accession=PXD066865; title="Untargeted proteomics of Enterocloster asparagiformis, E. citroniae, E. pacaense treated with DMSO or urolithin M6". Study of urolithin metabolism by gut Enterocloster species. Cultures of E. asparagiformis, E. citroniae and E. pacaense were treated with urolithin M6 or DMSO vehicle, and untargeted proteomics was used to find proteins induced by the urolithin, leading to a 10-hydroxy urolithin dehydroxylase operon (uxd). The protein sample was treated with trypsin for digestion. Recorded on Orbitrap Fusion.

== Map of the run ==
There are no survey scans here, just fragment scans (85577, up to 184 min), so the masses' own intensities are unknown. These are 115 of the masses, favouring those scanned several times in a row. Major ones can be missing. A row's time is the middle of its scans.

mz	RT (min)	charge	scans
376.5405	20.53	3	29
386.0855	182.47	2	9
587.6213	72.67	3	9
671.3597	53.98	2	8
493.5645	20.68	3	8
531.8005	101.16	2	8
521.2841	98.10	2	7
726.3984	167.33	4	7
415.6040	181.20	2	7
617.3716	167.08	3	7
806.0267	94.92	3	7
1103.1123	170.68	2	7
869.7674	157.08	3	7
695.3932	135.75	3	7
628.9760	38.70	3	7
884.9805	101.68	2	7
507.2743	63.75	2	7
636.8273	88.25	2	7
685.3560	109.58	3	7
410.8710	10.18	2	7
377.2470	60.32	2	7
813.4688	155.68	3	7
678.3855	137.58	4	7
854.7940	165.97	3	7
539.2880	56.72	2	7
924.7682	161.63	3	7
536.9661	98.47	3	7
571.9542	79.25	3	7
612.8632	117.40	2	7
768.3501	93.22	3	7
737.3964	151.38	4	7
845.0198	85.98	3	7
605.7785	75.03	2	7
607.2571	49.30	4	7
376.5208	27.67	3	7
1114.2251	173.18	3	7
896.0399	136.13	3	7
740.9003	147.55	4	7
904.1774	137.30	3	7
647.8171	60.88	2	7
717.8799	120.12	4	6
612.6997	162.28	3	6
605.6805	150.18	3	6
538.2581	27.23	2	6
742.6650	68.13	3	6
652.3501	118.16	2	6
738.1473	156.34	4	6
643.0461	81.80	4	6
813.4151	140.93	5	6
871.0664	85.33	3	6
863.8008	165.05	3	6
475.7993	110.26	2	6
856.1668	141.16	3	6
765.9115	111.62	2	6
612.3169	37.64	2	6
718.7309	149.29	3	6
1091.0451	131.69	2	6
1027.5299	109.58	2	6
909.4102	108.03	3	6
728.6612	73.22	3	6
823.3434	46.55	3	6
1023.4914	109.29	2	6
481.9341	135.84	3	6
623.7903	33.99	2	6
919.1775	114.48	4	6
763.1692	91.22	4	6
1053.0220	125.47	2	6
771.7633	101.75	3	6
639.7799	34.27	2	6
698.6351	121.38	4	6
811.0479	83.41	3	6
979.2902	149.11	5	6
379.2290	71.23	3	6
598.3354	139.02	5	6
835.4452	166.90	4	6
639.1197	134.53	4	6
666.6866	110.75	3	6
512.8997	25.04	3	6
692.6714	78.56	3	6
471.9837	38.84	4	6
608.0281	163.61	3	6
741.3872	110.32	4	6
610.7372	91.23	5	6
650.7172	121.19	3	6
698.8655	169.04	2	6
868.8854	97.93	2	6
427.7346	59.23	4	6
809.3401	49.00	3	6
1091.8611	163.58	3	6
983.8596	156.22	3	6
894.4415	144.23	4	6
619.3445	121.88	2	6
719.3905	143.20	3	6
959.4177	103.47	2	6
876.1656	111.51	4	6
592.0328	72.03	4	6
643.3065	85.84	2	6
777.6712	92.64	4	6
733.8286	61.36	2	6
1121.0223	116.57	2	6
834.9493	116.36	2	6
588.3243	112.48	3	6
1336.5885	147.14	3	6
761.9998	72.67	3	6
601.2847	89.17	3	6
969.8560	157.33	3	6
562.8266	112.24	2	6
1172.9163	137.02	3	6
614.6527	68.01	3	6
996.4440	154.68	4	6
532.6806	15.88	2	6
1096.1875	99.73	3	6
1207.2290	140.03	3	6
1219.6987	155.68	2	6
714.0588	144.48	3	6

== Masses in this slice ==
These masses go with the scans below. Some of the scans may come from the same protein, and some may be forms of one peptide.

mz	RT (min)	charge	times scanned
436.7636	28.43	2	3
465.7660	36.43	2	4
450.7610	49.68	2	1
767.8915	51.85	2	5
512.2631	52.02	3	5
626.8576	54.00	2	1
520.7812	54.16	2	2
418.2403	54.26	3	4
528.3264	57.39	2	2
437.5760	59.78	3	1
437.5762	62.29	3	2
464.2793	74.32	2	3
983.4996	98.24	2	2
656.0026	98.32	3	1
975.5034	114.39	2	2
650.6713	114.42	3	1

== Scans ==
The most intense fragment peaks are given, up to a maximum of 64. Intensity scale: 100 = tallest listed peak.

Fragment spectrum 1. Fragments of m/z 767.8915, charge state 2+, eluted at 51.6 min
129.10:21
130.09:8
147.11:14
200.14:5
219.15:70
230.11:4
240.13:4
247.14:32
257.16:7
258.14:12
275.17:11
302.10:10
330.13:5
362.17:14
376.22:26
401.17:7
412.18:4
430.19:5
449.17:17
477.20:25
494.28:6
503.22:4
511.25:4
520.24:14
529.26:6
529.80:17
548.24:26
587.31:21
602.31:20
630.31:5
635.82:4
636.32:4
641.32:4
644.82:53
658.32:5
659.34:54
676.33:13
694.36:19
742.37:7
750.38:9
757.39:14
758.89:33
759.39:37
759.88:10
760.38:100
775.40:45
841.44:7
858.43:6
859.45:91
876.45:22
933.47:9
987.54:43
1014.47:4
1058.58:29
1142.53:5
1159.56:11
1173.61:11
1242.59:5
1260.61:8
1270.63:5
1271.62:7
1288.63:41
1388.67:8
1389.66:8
Peptide call: FVDDAKVTGPETQK (99%)
Protein: Phosphoglycerate kinase (pgk, A0AA41K8E6, Enterocloster citroniae)
Annotation:
760.38 y7
859.45 y8
219.15 a2
659.34 y6
644.82 y12^2
775.40 b7
987.54 y9
1288.63 y12
759.39 prec-H2O^2 isotope
758.89 prec-H2O^2
247.14 b2
1058.58 y10
548.24 b5
376.22 y3
477.20 b4
876.45 b8
129.10 y1-H2O
587.31 y11^2
602.31 y5
694.36 y13^2
529.80 y10^2
147.11 y1
362.17 b3
520.24 a5
757.39 b7-H2O
676.33 b6
258.14 y2-NH3
1159.56 b11
275.17 y2
1173.61 y11
302.10 internal DDA
933.47 b9
130.09 y1-NH3
1389.66 b13 isotope
1388.67 b13
1260.61 b12
257.16 y2-H2O
1271.62 y12-NH3
841.44 y8-H2O
401.17 internal VDDA
742.37 y7-H2O
858.43 b8-H2O
494.28 y9^2
200.14 internal AK
430.19 internal DDAK
1142.53 b11-NH3
1242.59 b12-H2O
330.13 internal VDD
1270.63 y12-H2O
658.32 b6-H2O
636.32 y12-H2O^2 isotope
635.82 y12-H2O^2
641.32 y6-H2O
230.11 internal TQ

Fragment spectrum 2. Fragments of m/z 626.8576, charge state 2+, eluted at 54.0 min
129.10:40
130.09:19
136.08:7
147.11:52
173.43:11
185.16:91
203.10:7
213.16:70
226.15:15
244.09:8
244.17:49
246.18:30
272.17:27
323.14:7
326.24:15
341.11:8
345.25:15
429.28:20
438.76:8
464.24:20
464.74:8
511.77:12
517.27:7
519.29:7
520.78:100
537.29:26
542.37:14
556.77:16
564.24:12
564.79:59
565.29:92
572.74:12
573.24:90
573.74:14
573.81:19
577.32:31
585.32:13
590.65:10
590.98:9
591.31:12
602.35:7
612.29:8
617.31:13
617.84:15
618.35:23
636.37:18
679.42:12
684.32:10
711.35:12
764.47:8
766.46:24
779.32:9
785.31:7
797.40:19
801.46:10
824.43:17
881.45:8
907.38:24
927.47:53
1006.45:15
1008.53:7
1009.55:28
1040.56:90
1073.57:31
Peptide call: VILC[+58.0055]SHLGKPK (90%)
Protein: Phosphoglycerate kinase (pgk, A0AA41K8E6, Enterocloster citroniae)
Annotation:
520.78 y9^2
185.16 a2
1040.56 y9
213.16 b2
927.47 y8
147.11 y1
244.17 y2
129.10 y1-H2O
577.32 y10^2
1009.55 b9
766.46 y7
429.28 y4
464.24 y8^2
130.09 y1-NH3
824.43 b7
226.15 y2-H2O
326.24 b3
542.37 y5
679.42 y6
711.35 b6
511.77 y9-H2O^2
881.45 b8

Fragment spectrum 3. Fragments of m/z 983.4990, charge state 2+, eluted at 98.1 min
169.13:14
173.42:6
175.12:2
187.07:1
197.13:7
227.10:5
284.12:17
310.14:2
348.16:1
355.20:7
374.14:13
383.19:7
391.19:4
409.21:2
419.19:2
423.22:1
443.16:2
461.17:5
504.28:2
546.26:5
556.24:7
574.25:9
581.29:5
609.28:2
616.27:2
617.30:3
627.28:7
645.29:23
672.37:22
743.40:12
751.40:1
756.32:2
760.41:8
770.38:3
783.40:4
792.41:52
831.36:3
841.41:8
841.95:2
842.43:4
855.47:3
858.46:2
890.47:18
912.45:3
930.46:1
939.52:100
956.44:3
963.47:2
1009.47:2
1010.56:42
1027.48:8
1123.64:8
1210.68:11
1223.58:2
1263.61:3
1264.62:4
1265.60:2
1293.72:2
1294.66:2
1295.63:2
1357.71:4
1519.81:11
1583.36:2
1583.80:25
Peptide call: GEPVPEM[+15.9949]SLAPVAPALSER (99%)
Protein: Phosphoglycerate kinase (pgk, A0AA41K8E6, Enterocloster citroniae)
Annotation:
939.52 y9
792.41 y15^2
1010.56 y10
1583.80 y15
645.29 internal PEM[+15.9949]SLA
672.37 y6
890.47 y17^2
284.12 b3
169.13 internal PV-CO
374.14 internal PEM[+15.9949]
743.40 y7
1210.68 y12
1519.81 y15-CH4SO
574.25 internal PEM[+15.9949]SL
1123.64 y11
1027.48 b10
760.41 y15-CH4SO^2
355.20 a4
197.13 internal PV
383.19 b4
461.17 internal PEM[+15.9949]S
227.10 internal EP
581.29 a6
783.40 y15-H2O^2
1357.71 y13
391.19 y3
956.44 b9
756.32 b7
175.12 y1
1293.72 y13-CH4SO
963.47 b10-CH4SO
1223.58 b12
609.28 b6
504.28 y4
841.95 y16^2
858.46 y17-CH4SO^2
419.19 internal M[+15.9949]SLA
1009.47 b10-H2O
423.22 internal EPVP
187.07 b2
348.16 internal M[+15.9949]SL

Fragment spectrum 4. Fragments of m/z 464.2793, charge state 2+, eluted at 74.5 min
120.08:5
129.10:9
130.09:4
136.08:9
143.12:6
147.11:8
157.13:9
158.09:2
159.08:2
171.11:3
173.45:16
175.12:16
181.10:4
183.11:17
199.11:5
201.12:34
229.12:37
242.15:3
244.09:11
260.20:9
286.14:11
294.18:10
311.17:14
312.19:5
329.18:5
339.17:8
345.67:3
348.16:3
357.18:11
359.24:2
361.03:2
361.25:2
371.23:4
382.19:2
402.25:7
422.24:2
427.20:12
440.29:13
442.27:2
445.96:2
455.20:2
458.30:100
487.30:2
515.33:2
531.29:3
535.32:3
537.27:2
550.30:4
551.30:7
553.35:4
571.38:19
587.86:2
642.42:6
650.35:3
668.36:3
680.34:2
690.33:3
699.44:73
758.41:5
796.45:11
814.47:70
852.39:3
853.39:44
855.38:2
Peptide call: IDGAIPTIK (99%)
Protein: Phosphoglycerate kinase (pgk, A0AA41K8E6, Enterocloster citroniae)
Annotation:
458.30 y4
699.44 y7
814.47 y8
229.12 b2
201.12 a2
571.38 y5
440.29 y4-H2O
357.18 b4
244.09 internal DGA
796.45 y8-H2O
286.14 b3
294.18 internal IPT-H2O
129.10 y1-H2O
260.20 y2
339.17 b4-H2O
147.11 y1
642.42 y6
312.19 internal IPT
329.18 a4
199.11 internal PT
130.09 y1-NH3
181.10 internal PT-H2O
650.35 b7-H2O
242.15 internal GAI
668.36 b7
171.11 internal PT-CO
361.25 y3

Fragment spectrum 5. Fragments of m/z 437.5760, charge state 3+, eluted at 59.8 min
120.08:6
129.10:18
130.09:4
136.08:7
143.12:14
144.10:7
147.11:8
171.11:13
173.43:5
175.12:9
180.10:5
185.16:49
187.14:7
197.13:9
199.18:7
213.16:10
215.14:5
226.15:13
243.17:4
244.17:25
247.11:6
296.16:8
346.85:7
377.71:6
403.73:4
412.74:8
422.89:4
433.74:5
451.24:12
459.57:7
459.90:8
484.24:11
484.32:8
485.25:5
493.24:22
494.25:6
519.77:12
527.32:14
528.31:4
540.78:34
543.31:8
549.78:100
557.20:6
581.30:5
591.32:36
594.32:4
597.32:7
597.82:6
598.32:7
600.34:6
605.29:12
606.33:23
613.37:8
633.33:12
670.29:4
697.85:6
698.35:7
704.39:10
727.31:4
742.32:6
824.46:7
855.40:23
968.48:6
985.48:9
Peptide call: VILC[+58.0055]SHLGK[+58.0055]PK (35%)
Protein: Phosphoglycerate kinase (pgk, A0AA41K8E6, Enterocloster citroniae), if the peptide is right
Annotation:
549.78 y9^2
185.16 a2
540.78 y9-H2O^2
244.17 y2
606.33 y10^2
493.24 y8^2
129.10 y1-H2O
143.12 internal LG-CO
171.11 internal LG
226.15 y2-H2O
484.24 y8-H2O^2
213.16 b2
985.48 y8
147.11 y1
412.74 y7^2
597.32 y10-H2O^2
824.46 y7
598.32 y10-NH3^2 isotope
597.82 y10-NH3^2
130.09 y1-NH3
403.73 y7-H2O^2

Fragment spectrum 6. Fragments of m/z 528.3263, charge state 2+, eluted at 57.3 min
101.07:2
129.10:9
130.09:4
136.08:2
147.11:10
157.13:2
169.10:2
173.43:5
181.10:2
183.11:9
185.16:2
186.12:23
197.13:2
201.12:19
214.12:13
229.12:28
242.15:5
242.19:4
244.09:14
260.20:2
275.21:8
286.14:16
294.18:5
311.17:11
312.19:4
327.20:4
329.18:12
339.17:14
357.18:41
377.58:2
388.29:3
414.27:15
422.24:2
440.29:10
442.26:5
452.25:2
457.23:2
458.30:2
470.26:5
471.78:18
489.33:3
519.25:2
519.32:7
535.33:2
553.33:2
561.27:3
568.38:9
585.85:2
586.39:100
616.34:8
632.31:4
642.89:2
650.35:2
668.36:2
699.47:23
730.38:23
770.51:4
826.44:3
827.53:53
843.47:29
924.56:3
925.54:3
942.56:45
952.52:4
Against scan 4, the neutral mass is about 128.09 Da heavier. Recurring here: that scan's b2, b3, b4, b7 and y1. Moved by the same mass: that scan's y2 to 388.29 (y3 here), y3 to 489.33 (y4 here), y4 to 586.39 (y5 here), y5 to 699.47 (y6 here), y6 to 770.51 (y7 here).
Peptide call: IDGAIPTIKK (99%)
Protein: Phosphoglycerate kinase (pgk, A0AA41K8E6, Enterocloster citroniae)
Annotation:
586.39 y5
827.53 y8
942.56 y9
357.18 b4
229.12 b2
699.47 y6
201.12 a2
471.78 y9^2
286.14 b3
414.27 y8^2
244.09 internal DGA
339.17 b4-H2O
329.18 a4
440.29 internal PTIK
147.11 y1
129.10 y1-H2O
568.38 y5-H2O
275.21 y2
519.32 prec-H2O^2
442.26 a5
294.18 internal IPT-H2O
470.26 b5
242.15 internal GAI
770.51 y7
312.19 internal IPT
242.19 internal IK
130.09 y1-NH3
388.29 y3
924.56 y9-H2O
489.33 y4
925.54 y9-NH3
668.36 b7
452.25 b5-H2O
650.35 b7-H2O
Likely also present: NVINGGVVER/2 at m/z 528.79, with b2 214.12, b3 327.20, y6 616.34, y7 730.38, y8 843.47

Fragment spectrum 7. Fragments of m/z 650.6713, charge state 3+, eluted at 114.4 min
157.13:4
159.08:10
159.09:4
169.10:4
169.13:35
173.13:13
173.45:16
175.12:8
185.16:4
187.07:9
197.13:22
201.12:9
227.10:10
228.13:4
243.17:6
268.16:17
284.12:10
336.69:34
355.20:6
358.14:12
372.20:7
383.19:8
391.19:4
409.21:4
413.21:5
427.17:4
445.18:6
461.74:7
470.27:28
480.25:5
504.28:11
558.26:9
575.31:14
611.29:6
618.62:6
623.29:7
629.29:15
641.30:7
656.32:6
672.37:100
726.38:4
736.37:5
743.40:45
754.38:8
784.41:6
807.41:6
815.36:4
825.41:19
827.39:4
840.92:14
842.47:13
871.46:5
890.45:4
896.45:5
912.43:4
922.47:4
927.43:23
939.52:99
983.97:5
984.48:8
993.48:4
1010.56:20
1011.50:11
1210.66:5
Compared with scan 3, this peptide measures about 15.99 Da lighter. The peaks in common include that scan's b4, y1, y3, y4, y6, y7, y9 and y10. Moved by the same mass, divided by the ion's charge: that scan's y15^2 to 784.41.
Peptide call: GEPVPEMSLAPVAPALSER (99%)
Protein: Phosphoglycerate kinase (pgk, A0AA41K8E6, Enterocloster citroniae)
Annotation:
672.37 y6
939.52 y9
743.40 y7
169.13 internal PV-CO
336.69 y6^2
470.27 y9^2
197.13 internal PV
1010.56 y10
268.16 internal APV
629.29 internal PEMSLA
575.31 y5
173.13 internal SL-CO
842.47 y8
358.14 internal PEM
504.28 y4
227.10 internal EP
284.12 b3
159.08 a2
187.07 b2
201.12 internal SL
558.26 internal PEMSL
175.12 y1
383.19 b4
372.20 y7^2
784.41 y15^2
355.20 a4
445.18 internal PEMS
480.25 b5
391.19 y3
169.10 internal AP
993.48 b10-H2O
726.38 y7-NH3

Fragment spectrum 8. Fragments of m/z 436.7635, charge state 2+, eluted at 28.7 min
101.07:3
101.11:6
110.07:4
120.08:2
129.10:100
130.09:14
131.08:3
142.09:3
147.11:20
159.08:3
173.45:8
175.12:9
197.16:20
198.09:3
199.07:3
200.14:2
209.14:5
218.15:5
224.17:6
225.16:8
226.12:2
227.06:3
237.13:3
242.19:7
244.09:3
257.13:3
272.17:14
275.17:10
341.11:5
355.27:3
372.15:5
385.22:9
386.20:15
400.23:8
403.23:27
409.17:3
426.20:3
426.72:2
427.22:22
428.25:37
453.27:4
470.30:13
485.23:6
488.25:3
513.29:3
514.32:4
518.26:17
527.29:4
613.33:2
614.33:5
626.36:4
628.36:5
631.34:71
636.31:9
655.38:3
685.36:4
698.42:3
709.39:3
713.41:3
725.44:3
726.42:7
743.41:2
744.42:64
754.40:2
Peptide call: KLLDQGAK (99%)
Protein: Phosphoglycerate kinase (pgk, A0AA41K8E6, Enterocloster citroniae)
Annotation:
129.10 y1-H2O
631.34 y6
744.42 y7
428.25 prec-NH3^2
403.23 y4
147.11 y1
518.26 y5
386.20 y4-NH3
130.09 y1-NH3
470.30 b4
275.17 y3
385.22 y4-H2O
225.16 b2-NH3
726.42 b7
242.19 b2
224.17 b2-H2O
101.11 a1
218.15 y2
372.15 internal DQGA
453.27 b4-NH3
244.09 internal DQ
655.38 b6
257.13 internal QGA
101.07 immonium Q
355.27 b3
613.33 y6-H2O
200.14 y2-H2O

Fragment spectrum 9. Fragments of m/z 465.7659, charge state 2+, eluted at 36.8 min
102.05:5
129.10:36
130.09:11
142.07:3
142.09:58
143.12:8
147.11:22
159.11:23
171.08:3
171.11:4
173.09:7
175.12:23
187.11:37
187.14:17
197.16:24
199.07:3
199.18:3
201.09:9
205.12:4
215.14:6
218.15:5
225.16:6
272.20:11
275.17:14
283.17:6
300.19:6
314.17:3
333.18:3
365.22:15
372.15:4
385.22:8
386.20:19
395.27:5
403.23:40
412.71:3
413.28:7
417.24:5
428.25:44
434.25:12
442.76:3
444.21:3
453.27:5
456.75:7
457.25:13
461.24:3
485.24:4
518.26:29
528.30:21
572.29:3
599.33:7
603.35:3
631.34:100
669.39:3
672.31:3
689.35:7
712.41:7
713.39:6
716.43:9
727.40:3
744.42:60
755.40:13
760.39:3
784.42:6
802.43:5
Compared with scan 8, this peptide measures about 58.00 Da heavier. Recurring here: that scan's y1, y2, y3, y4, y5, y6 and y7. Shifted by that mass: that scan's b2 to 300.19, b3 to 413.28, b4 to 528.30, b7 to 784.42.
Peptide call: K[+58.0055]LLDQGAK (75%)
Protein: Phosphoglycerate kinase (pgk, A0AA41K8E6, Enterocloster citroniae), if the peptide is right
Annotation:
631.34 y6
744.42 y7
403.23 y4
129.10 y1-H2O
518.26 y5
159.11 a1
147.11 y1
528.30 b4
386.20 y4-NH3
275.17 y3
457.25 prec-NH3^2
130.09 y1-NH3
272.20 a2
385.22 y4-H2O
413.28 b3
300.19 b2
283.17 b2-NH3
784.42 b7
218.15 y2
395.27 b3-H2O
372.15 internal DQGA
727.40 y7-NH3

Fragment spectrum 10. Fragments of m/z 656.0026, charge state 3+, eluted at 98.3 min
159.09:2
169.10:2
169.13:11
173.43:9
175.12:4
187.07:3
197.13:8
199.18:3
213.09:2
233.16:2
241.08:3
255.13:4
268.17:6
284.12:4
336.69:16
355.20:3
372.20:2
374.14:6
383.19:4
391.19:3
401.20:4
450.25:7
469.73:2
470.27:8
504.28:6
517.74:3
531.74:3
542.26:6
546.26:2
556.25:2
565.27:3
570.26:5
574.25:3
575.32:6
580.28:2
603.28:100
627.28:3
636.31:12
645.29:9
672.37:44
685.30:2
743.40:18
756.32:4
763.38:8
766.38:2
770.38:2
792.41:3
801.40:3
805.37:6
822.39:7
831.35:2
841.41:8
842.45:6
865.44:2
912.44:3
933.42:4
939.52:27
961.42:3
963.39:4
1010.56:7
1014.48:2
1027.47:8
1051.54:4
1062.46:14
The same neutral mass as scan 3, at another charge and at about the same time. Shared peaks include that scan's y1, y3, y4, y6, y7, y9, y10 and y15^2.
Peptide call: GEPVPEM[+15.9949]SLAPVAPALSER (99%)
Protein: Phosphoglycerate kinase (pgk, A0AA41K8E6, Enterocloster citroniae)
Annotation:
672.37 y6
939.52 y9
743.40 y7
336.69 y6^2
645.29 internal PEM[+15.9949]SLA
1027.47 b10
470.27 y9^2
1010.56 y10
504.28 y4
575.32 y5
374.14 internal PEM[+15.9949]
268.17 internal APV
570.26 internal PVPEM[+15.9949]
383.19 b4
401.20 internal ALSE
756.32 b7
175.12 y1
284.12 b3
574.25 internal PEM[+15.9949]SL
792.41 y15^2
355.20 a4
187.07 b2
391.19 y3
372.20 y7^2

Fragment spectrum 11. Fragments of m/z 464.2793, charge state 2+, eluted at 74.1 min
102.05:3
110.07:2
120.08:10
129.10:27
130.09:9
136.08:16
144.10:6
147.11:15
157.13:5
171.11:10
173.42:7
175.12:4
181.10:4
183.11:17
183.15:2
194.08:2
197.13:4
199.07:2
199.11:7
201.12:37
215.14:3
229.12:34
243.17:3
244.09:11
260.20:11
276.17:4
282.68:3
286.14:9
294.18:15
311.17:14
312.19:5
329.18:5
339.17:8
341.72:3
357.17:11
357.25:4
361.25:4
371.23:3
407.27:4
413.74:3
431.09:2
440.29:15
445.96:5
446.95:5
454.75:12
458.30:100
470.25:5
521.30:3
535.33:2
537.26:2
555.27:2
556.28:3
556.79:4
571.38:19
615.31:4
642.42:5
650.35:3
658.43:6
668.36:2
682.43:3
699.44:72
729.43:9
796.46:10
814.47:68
The same precursor as scan 4 and at about the same time. Shared peaks include that scan's y1, y2, y3, y4, y5, y6, y7 and y8.
Peptide call: IDGAIPTIK (99%)
Protein: Phosphoglycerate kinase (pgk, A0AA41K8E6, Enterocloster citroniae)
Annotation:
458.30 y4
699.44 y7
814.47 y8
201.12 a2
229.12 b2
129.10 y1-H2O
571.38 y5
147.11 y1
440.29 y4-H2O
294.18 internal IPT-H2O
244.09 internal DGA
260.20 y2
357.17 b4
796.46 y8-H2O
171.11 internal PT-CO
286.14 b3
130.09 y1-NH3
339.17 b4-H2O
199.11 internal PT
329.18 a4
312.19 internal IPT
642.42 y6
197.13 internal TI-H2O
361.25 y3
181.10 internal PT-H2O
650.35 b7-H2O
215.14 internal TI
243.17 y2-NH3
668.36 b7

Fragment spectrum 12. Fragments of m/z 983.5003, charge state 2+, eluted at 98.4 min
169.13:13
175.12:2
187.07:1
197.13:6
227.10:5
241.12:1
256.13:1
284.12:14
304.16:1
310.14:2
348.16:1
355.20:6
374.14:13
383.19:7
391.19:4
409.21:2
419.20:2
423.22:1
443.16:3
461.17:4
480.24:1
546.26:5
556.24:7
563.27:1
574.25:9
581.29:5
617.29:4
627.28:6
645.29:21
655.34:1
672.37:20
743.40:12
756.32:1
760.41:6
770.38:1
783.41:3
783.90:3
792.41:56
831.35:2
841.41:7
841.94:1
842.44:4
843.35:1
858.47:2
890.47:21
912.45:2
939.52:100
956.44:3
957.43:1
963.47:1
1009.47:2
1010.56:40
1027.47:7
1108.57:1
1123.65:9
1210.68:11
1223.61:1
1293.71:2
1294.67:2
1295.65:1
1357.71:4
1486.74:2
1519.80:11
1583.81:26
Same neutral mass as scan 10, at another charge and at about the same time. The peaks in common include scan 10's b10, y1, y3, y6, y7, y9, y10 and y15^2.
Peptide call: GEPVPEM[+15.9949]SLAPVAPALSER (99%)
Protein: Phosphoglycerate kinase (pgk, A0AA41K8E6, Enterocloster citroniae)
Annotation:
939.52 y9
792.41 y15^2
1010.56 y10
1583.81 y15
645.29 internal PEM[+15.9949]SLA
890.47 y17^2
672.37 y6
284.12 b3
374.14 internal PEM[+15.9949]
169.13 internal PV-CO
743.40 y7
1210.68 y12
1519.80 y15-CH4SO
574.25 internal PEM[+15.9949]SL
1123.65 y11
383.19 b4
1027.47 b10
355.20 a4
760.41 y15-CH4SO^2
197.13 internal PV
227.10 internal EP
461.17 internal PEM[+15.9949]S
1357.71 y13
391.19 y3
956.44 b9
783.41 y15-H2O^2
1293.71 y13-CH4SO
175.12 y1
1009.47 b10-H2O
419.20 internal M[+15.9949]SLA
1486.74 y14
858.47 y17-CH4SO^2
187.07 b2
841.94 y16^2
423.22 internal EPVP
756.32 b7
480.24 b5
256.13 a3
655.34 y6-NH3
963.47 b10-CH4SO
304.16 y2
843.35 b8
348.16 internal M[+15.9949]SL

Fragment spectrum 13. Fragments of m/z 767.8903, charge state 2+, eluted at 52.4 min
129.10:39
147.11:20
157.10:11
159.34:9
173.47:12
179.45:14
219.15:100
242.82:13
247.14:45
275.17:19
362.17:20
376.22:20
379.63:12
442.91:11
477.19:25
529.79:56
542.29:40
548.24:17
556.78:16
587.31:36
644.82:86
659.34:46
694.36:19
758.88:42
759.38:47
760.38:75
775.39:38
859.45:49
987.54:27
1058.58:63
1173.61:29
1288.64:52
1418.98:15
Same precursor as scan 1. Shared peaks include scan 1's y9, y10, y10^2, y11, y11^2, y12, y12^2 and y13^2.
Peptide call: FVDDAKVTGPETQK (99%)
Protein: Phosphoglycerate kinase (pgk, A0AA41K8E6, Enterocloster citroniae)
Annotation:
219.15 a2
644.82 y12^2
760.38 y7
1058.58 y10
529.79 y10^2
1288.64 y12
859.45 y8
759.38 prec-NH3^2
659.34 y6
247.14 b2
758.88 prec-H2O^2
129.10 y1-H2O
775.39 b7
587.31 y11^2
1173.61 y11
987.54 y9
477.19 b4
376.22 y3
362.17 b3
147.11 y1
275.17 y2
694.36 y13^2
548.24 b5

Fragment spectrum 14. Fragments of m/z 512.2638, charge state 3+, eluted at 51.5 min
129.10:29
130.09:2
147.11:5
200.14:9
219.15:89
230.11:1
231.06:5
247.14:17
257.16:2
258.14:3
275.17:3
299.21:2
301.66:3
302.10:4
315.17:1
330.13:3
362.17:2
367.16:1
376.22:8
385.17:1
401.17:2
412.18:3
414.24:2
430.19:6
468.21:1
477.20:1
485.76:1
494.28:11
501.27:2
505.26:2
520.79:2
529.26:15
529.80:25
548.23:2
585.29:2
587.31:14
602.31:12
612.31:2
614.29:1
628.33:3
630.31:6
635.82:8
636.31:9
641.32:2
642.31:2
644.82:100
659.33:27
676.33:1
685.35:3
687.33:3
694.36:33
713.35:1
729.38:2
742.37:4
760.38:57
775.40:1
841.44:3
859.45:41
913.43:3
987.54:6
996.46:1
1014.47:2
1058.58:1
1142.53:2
Same neutral mass as scan 1, at another charge and at about the same time. Recurring here: that scan's y8, y9, y9^2, y10, y10^2, y11^2, y12^2 and y13^2.
Peptide call: FVDDAKVTGPETQK (99%)
Protein: Phosphoglycerate kinase (pgk, A0AA41K8E6, Enterocloster citroniae)
Annotation:
644.82 y12^2
219.15 a2
760.38 y7
859.45 y8
694.36 y13^2
129.10 y1-H2O
659.33 y6
529.80 y10^2
247.14 b2
587.31 y11^2
602.31 y5
494.28 y9^2
200.14 internal AK
636.31 y12-NH3^2
376.22 y3
635.82 y12-H2O^2
430.19 internal DDAK
987.54 y9
147.11 y1
231.06 internal DD
302.10 internal DDA
742.37 y7-H2O
301.66 y5^2
258.14 y2-NH3
685.35 y13-H2O^2
330.13 internal VDD
275.17 y2
841.44 y8-H2O
130.09 y1-NH3
299.21 internal AKV
362.17 b3
401.17 internal VDDA
257.16 y2-H2O
414.24 internal DAKV
520.79 y10-H2O^2
548.23 b5
1142.53 b11-NH3
505.26 y4
642.31 y6-NH3
641.32 y6-H2O
585.29 y5-NH3
385.17 internal TGPE
230.11 internal TQ
1058.58 y10
477.20 b4
485.76 y9-NH3^2
676.33 b6
775.40 b7
315.17 internal DAK

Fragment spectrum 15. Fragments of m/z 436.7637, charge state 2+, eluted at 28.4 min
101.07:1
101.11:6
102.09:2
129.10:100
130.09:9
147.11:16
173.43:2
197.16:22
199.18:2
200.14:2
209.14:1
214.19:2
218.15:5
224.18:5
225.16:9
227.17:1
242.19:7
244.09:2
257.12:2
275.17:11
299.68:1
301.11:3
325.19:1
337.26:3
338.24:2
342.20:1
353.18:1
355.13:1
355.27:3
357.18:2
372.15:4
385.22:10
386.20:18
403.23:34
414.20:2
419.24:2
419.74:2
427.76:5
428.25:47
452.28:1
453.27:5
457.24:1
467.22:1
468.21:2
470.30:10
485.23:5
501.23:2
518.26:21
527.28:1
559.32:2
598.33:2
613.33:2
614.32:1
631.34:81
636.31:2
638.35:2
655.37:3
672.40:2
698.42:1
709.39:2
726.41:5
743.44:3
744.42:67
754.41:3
Same precursor as scan 8 and at about the same time. The peaks in common include that scan's b7, y1, y2, y3, y4, y5, y6 and y7.
Peptide call: KLLDQGAK (99%)
Protein: Phosphoglycerate kinase (pgk, A0AA41K8E6, Enterocloster citroniae)
Annotation:
129.10 y1-H2O
631.34 y6
744.42 y7
428.25 prec-NH3^2
403.23 y4
518.26 y5
386.20 y4-NH3
147.11 y1
275.17 y3
385.22 y4-H2O
470.30 b4
130.09 y1-NH3
225.16 b2-NH3
242.19 b2
101.11 a1
224.18 b2-H2O
726.41 b7
427.76 prec-H2O^2
453.27 b4-NH3
218.15 y2
372.15 internal DQGA
301.11 internal DQG
355.27 b3
337.26 b3-H2O
655.37 b6
214.19 a2
257.12 internal QGA
709.39 b7-NH3
638.35 b6-NH3
357.18 internal LDQ
613.33 y6-H2O
414.20 internal LDQG
200.14 y2-H2O
338.24 b3-NH3
501.23 y5-NH3
244.09 internal DQ
199.18 internal LL-CO
342.20 internal LLD
227.17 internal LL
452.28 b4-H2O
698.42 a7
101.07 immonium Q
299.68 b5^2

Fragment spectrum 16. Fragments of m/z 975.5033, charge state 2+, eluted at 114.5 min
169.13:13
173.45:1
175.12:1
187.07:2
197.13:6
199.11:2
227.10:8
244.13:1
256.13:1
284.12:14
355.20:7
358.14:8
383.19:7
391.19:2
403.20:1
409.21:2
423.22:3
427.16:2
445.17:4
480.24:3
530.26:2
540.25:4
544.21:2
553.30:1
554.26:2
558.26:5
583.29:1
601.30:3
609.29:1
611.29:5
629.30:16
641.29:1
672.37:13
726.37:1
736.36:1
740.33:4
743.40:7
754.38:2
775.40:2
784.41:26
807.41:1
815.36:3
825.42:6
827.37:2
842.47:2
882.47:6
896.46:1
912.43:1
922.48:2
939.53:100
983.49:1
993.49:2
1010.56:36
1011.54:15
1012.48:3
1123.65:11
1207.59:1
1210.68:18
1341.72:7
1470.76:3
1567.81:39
Same neutral mass as scan 7, at another charge and at about the same time. Shared peaks include that scan's y1, y3, y6, y7, y8, y9, y10 and y15^2.
Peptide call: GEPVPEMSLAPVAPALSER (99%)
Protein: Phosphoglycerate kinase (pgk, A0AA41K8E6, Enterocloster citroniae)
Annotation:
939.53 y9
1567.81 y15
1010.56 y10
784.41 y15^2
1210.68 y12
629.30 internal PEMSLA
284.12 b3
169.13 internal PV-CO
672.37 y6
1123.65 y11
227.10 internal EP
358.14 internal PEM
1341.72 y13
743.40 y7
383.19 b4
355.20 a4
197.13 internal PV
882.47 y17^2
558.26 internal PEMSL
445.17 internal PEMS
740.33 b7
480.24 b5
423.22 internal EPVP
1470.76 y14
842.47 y8
554.26 internal PVPEM
391.19 y3
775.40 y15-H2O^2
199.11 internal EP-CO
187.07 b2
175.12 y1
403.20 internal MSLA
609.29 b6
256.13 a3

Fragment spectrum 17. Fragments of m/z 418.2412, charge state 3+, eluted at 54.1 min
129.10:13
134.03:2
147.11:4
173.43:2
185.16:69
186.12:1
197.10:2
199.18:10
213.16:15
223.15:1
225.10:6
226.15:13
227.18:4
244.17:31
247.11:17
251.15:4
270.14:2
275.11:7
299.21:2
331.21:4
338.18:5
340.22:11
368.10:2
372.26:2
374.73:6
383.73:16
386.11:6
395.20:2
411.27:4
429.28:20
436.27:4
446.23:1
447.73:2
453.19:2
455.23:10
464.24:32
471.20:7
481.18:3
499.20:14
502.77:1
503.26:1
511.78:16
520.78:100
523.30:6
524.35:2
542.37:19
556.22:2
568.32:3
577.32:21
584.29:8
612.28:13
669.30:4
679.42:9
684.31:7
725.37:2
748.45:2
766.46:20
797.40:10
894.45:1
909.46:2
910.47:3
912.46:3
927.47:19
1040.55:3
The same neutral mass as scan 2, at another charge and at about the same time. Shared peaks include that scan's y5, y6, y7, y8, y8^2, y9, y9^2 and y10^2.
Peptide call: VILC[+58.0055]SHLGKPK (90%)
Protein: Phosphoglycerate kinase (pgk, A0AA41K8E6, Enterocloster citroniae)
Annotation:
520.78 y9^2
185.16 a2
464.24 y8^2
244.17 y2
577.32 y10^2
766.46 y7
429.28 y4
542.37 y5
927.47 y8
247.11 internal LC[+58.0055]-CO
511.78 y9-H2O^2
383.73 y7^2
213.16 b2
499.20 internal LC[+58.0055]SH
129.10 y1-H2O
226.15 y2-H2O
340.22 y6^2
199.18 internal IL-CO
455.23 y8-H2O^2
679.42 y6
275.11 internal LC[+58.0055]
374.73 y7-H2O^2
225.10 internal SH
386.11 internal C[+58.0055]SH
338.18 internal SHL
227.18 internal IL
147.11 y1
251.15 internal HL
436.27 internal HLGK
411.27 y4-H2O
568.32 y10-H2O^2
1040.55 y9
368.10 internal C[+58.0055]SH-H2O
299.21 internal LGK
372.26 y3
909.46 y8-H2O
197.10 internal SH-CO
395.20 internal SHLG
748.45 y7-H2O
186.12 internal GK
223.15 internal HL-CO

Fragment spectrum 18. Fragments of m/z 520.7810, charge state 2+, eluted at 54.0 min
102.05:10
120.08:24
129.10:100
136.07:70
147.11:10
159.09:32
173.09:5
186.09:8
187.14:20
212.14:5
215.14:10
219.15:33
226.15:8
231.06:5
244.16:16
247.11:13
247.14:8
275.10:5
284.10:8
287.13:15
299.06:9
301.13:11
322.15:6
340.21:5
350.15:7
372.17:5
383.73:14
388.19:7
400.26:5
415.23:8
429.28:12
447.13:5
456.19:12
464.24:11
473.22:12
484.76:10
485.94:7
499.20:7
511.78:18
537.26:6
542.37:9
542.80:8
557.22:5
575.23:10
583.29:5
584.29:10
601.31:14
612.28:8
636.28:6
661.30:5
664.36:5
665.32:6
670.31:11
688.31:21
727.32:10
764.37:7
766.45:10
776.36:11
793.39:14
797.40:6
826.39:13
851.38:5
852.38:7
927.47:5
Relative to scan 2, this peptide measures about 212.15 Da lighter. The peaks in common include scan 2's y1, y2, y4, y5, y7, y8 and y8^2. Shifted by that mass: scan 2's b6 to 499.20 (b4 here), b7 to 612.28 (b5 here), b9 to 797.40 (b7 here).
Peptide call: LC[+58.0055]SHLGKPK (90%)
Protein: Phosphoglycerate kinase (pgk, A0AA41K8E6, Enterocloster citroniae)
Annotation:
129.10 y1-H2O
511.78 prec-H2O^2
244.16 y2
383.73 y7^2
247.11 a2
429.28 y4
464.24 y8^2
584.29 a5
766.45 y7
147.11 y1
542.37 y5
612.28 b5
226.15 y2-H2O
499.20 b4
797.40 b7
275.10 b2
340.21 y6^2
927.47 y8

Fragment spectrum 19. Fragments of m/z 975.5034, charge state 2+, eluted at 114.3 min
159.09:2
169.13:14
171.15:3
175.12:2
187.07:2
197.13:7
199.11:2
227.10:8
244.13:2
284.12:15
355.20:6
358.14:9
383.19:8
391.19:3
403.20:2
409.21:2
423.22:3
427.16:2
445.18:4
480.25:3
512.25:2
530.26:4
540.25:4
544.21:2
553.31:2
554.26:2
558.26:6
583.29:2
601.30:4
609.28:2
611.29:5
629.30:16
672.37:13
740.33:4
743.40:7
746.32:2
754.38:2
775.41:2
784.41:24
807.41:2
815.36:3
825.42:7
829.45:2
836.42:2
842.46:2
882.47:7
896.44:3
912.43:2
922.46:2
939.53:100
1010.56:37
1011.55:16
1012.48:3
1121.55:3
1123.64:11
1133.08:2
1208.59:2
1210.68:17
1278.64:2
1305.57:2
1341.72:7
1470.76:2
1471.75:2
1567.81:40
Same neutral mass as scan 7, in a different charge state and at about the same time. The peaks in common include that scan's y1, y3, y6, y7, y8, y9, y10 and y15^2.
Peptide call: GEPVPEMSLAPVAPALSER (99%)
Protein: Phosphoglycerate kinase (pgk, A0AA41K8E6, Enterocloster citroniae)
Annotation:
939.53 y9
1567.81 y15
1010.56 y10
784.41 y15^2
1210.68 y12
629.30 internal PEMSLA
284.12 b3
169.13 internal PV-CO
672.37 y6
1123.64 y11
358.14 internal PEM
383.19 b4
227.10 internal EP
743.40 y7
1341.72 y13
197.13 internal PV
882.47 y17^2
355.20 a4
558.26 internal PEMSL
445.18 internal PEMS
740.33 b7
423.22 internal EPVP
480.25 b5
391.19 y3
775.41 y15-H2O^2
1470.76 y14
842.46 y8
199.11 internal EP-CO
554.26 internal PVPEM
609.28 b6
403.20 internal MSLA
175.12 y1
1278.64 b13
187.07 b2

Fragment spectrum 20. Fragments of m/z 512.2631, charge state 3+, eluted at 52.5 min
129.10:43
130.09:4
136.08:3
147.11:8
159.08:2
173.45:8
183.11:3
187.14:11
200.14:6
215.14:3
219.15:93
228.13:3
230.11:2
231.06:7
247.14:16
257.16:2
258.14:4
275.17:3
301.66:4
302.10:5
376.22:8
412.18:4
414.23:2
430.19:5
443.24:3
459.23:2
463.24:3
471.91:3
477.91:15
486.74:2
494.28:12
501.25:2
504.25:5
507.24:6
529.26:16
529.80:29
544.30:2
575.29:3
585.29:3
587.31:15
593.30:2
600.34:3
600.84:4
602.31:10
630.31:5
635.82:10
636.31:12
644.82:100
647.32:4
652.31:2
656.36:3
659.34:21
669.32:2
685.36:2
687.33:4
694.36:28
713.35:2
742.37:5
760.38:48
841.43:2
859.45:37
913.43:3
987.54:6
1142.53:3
Same neutral mass as scan 1, in a different charge state. Recurring here: scan 1's y7, y8, y9, y9^2, y10^2, y11^2, y12^2 and y13^2.
Peptide call: FVDDAKVTGPETQK (99%)
Protein: Phosphoglycerate kinase (pgk, A0AA41K8E6, Enterocloster citroniae)
Annotation:
644.82 y12^2
219.15 a2
760.38 y7
129.10 y1-H2O
859.45 y8
529.80 y10^2
694.36 y13^2
659.34 y6
247.14 b2
587.31 y11^2
636.31 y12-NH3^2
494.28 y9^2
635.82 y12-H2O^2
602.31 y5
376.22 y3
147.11 y1
231.06 internal DD
200.14 internal AK
987.54 y9
430.19 internal DDAK
302.10 internal DDA
742.37 y7-H2O
130.09 y1-NH3
258.14 y2-NH3
301.66 y5^2
463.24 y13^3
1142.53 b11-NH3
275.17 y2
230.11 internal TQ
685.36 y13-H2O^2
841.43 y8-H2O
414.23 internal DAKV
257.16 y2-H2O
159.08 internal TG

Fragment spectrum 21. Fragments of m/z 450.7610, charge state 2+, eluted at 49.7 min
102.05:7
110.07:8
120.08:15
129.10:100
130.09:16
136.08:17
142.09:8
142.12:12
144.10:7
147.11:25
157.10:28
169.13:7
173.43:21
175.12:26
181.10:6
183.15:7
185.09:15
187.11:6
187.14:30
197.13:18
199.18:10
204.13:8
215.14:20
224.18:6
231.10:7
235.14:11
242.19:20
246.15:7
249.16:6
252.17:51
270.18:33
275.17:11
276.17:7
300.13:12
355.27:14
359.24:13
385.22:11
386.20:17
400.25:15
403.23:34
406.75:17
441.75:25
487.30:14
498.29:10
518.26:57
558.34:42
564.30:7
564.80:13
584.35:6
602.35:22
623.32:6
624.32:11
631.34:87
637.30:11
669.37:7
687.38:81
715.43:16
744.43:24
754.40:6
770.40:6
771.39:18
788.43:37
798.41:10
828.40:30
Compared with scan 15, the neutral mass is about 27.99 Da heavier. Shared peaks include that scan's y1, y3, y4, y5, y6 and y7. Moved by the same mass: that scan's b2 to 270.18, b4 to 498.29, b7 to 754.40.
Peptide call: [+27.9949]-KLLDQGAK (85%); alternatively K[+27.9949]LLDQGAK (5%)
Too few site-determining ions to place the modification firmly.
Protein: Phosphoglycerate kinase (pgk, A0AA41K8E6, Enterocloster citroniae)
Annotation (best match):
129.10 a1
631.34 y6
518.26 y5
252.17 b2-H2O
403.23 y4
270.18 b2
157.10 b1
441.75 prec-H2O^2
147.11 y1
744.43 y7
242.19 a2
386.20 y4-NH3
130.09 y1-NH3
355.27 a3
275.17 y3
385.22 y4-H2O
498.29 b4
754.40 b7

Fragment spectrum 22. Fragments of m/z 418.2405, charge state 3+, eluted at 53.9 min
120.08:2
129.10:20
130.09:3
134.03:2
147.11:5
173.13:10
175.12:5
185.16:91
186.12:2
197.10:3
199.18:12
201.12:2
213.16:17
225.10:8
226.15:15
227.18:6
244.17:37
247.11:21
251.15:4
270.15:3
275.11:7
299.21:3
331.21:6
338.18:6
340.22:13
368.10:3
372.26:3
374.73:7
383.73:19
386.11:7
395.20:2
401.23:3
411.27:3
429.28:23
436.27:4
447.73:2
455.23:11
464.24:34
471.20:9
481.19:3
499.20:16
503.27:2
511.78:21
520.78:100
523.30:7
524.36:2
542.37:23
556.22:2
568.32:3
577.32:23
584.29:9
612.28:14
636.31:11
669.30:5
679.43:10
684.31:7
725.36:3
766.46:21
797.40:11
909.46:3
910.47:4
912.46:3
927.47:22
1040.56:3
Same neutral mass as scan 2, at another charge and at about the same time. Shared peaks include that scan's y5, y6, y7, y8, y8^2, y9, y9^2 and y10^2.
Peptide call: VILC[+58.0055]SHLGKPK (90%)
Protein: Phosphoglycerate kinase (pgk, A0AA41K8E6, Enterocloster citroniae)
Annotation:
520.78 y9^2
185.16 a2
244.17 y2
464.24 y8^2
429.28 y4
542.37 y5
577.32 y10^2
927.47 y8
247.11 internal LC[+58.0055]-CO
766.46 y7
511.78 y9-H2O^2
129.10 y1-H2O
383.73 y7^2
213.16 b2
499.20 internal LC[+58.0055]SH
226.15 y2-H2O
340.22 y6^2
199.18 internal IL-CO
455.23 y8-H2O^2
679.43 y6
225.10 internal SH
386.11 internal C[+58.0055]SH
374.73 y7-H2O^2
275.11 internal LC[+58.0055]
338.18 internal SHL
227.18 internal IL
147.11 y1
436.27 internal HLGK
251.15 internal HL
411.27 y4-H2O
299.21 internal LGK
130.09 y1-NH3
197.10 internal SH-CO
372.26 y3
1040.56 y9
368.10 internal C[+58.0055]SH-H2O
568.32 y10-H2O^2
909.46 y8-H2O
186.12 internal GK
395.20 internal SHLG

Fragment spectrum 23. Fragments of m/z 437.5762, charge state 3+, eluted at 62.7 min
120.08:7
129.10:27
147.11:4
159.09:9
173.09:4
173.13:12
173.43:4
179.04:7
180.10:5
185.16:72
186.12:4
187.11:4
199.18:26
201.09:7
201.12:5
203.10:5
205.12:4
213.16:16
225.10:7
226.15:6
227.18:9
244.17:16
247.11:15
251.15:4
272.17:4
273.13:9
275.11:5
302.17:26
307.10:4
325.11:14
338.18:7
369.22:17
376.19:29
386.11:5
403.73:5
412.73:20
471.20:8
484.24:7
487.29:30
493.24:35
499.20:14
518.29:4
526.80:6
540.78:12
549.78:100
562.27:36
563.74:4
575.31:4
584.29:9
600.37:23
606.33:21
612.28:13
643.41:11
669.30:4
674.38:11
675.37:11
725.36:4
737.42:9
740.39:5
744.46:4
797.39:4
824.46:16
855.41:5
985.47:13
Peptide call: VILC[+58.0055]SHLGK[+58.0055]PK (40%)
Protein: Phosphoglycerate kinase (pgk, A0AA41K8E6, Enterocloster citroniae), if the peptide is right
Annotation:
549.78 y9^2
185.16 a2
493.24 y8^2
487.29 y4
129.10 y1-H2O
199.18 internal IL-CO
600.37 y5
606.33 y10^2
412.73 y7^2
369.22 y6^2
244.17 y2
213.16 b2
824.46 y7
247.11 internal LC[+58.0055]-CO
499.20 internal LC[+58.0055]SH
985.47 y8
540.78 y9-H2O^2
737.42 y6
227.18 internal IL
225.10 internal SH
338.18 internal SHL
484.24 y8-H2O^2
226.15 y2-H2O
275.11 internal LC[+58.0055]
403.73 y7-H2O^2
386.11 internal C[+58.0055]SH
251.15 internal HL
147.11 y1

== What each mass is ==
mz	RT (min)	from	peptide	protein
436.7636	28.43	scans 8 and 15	KLLDQGAK	pgk
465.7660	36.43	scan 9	K[+58.0055]LLDQGAK (uncertain)	pgk, if the peptide is right
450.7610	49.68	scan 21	[+27.9949]-KLLDQGAK (site uncertain)	pgk
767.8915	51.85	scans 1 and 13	FVDDAKVTGPETQK	pgk
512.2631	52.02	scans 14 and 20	FVDDAKVTGPETQK	pgk
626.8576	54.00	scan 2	VILC[+58.0055]SHLGKPK	pgk
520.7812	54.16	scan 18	LC[+58.0055]SHLGKPK	pgk
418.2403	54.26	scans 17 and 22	VILC[+58.0055]SHLGKPK	pgk
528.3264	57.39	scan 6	IDGAIPTIKK	pgk
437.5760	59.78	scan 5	VILC[+58.0055]SHLGK[+58.0055]PK (only a guess)	pgk, if the peptide is right
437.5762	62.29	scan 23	VILC[+58.0055]SHLGK[+58.0055]PK (only a guess)	pgk, if the peptide is right
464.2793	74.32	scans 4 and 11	IDGAIPTIK	pgk
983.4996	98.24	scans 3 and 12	GEPVPEM[+15.9949]SLAPVAPALSER	pgk
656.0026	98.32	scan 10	GEPVPEM[+15.9949]SLAPVAPALSER	pgk
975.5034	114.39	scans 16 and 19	GEPVPEMSLAPVAPALSER	pgk
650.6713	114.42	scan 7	GEPVPEMSLAPVAPALSER	pgk

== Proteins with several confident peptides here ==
- Scans 1, 2, 3, 4, 6, 7, 8, 10, 11, 12, 13, 14, 15, 16, 17, 18, 19, 20, 21 and 22: 7 peptides of Phosphoglycerate kinase (pgk, A0AA41K8E6, Enterocloster citroniae). These scans cover residues 39-85 and 92-105 of its 405 residues. Scans 5, 9 and 23 may belong here too.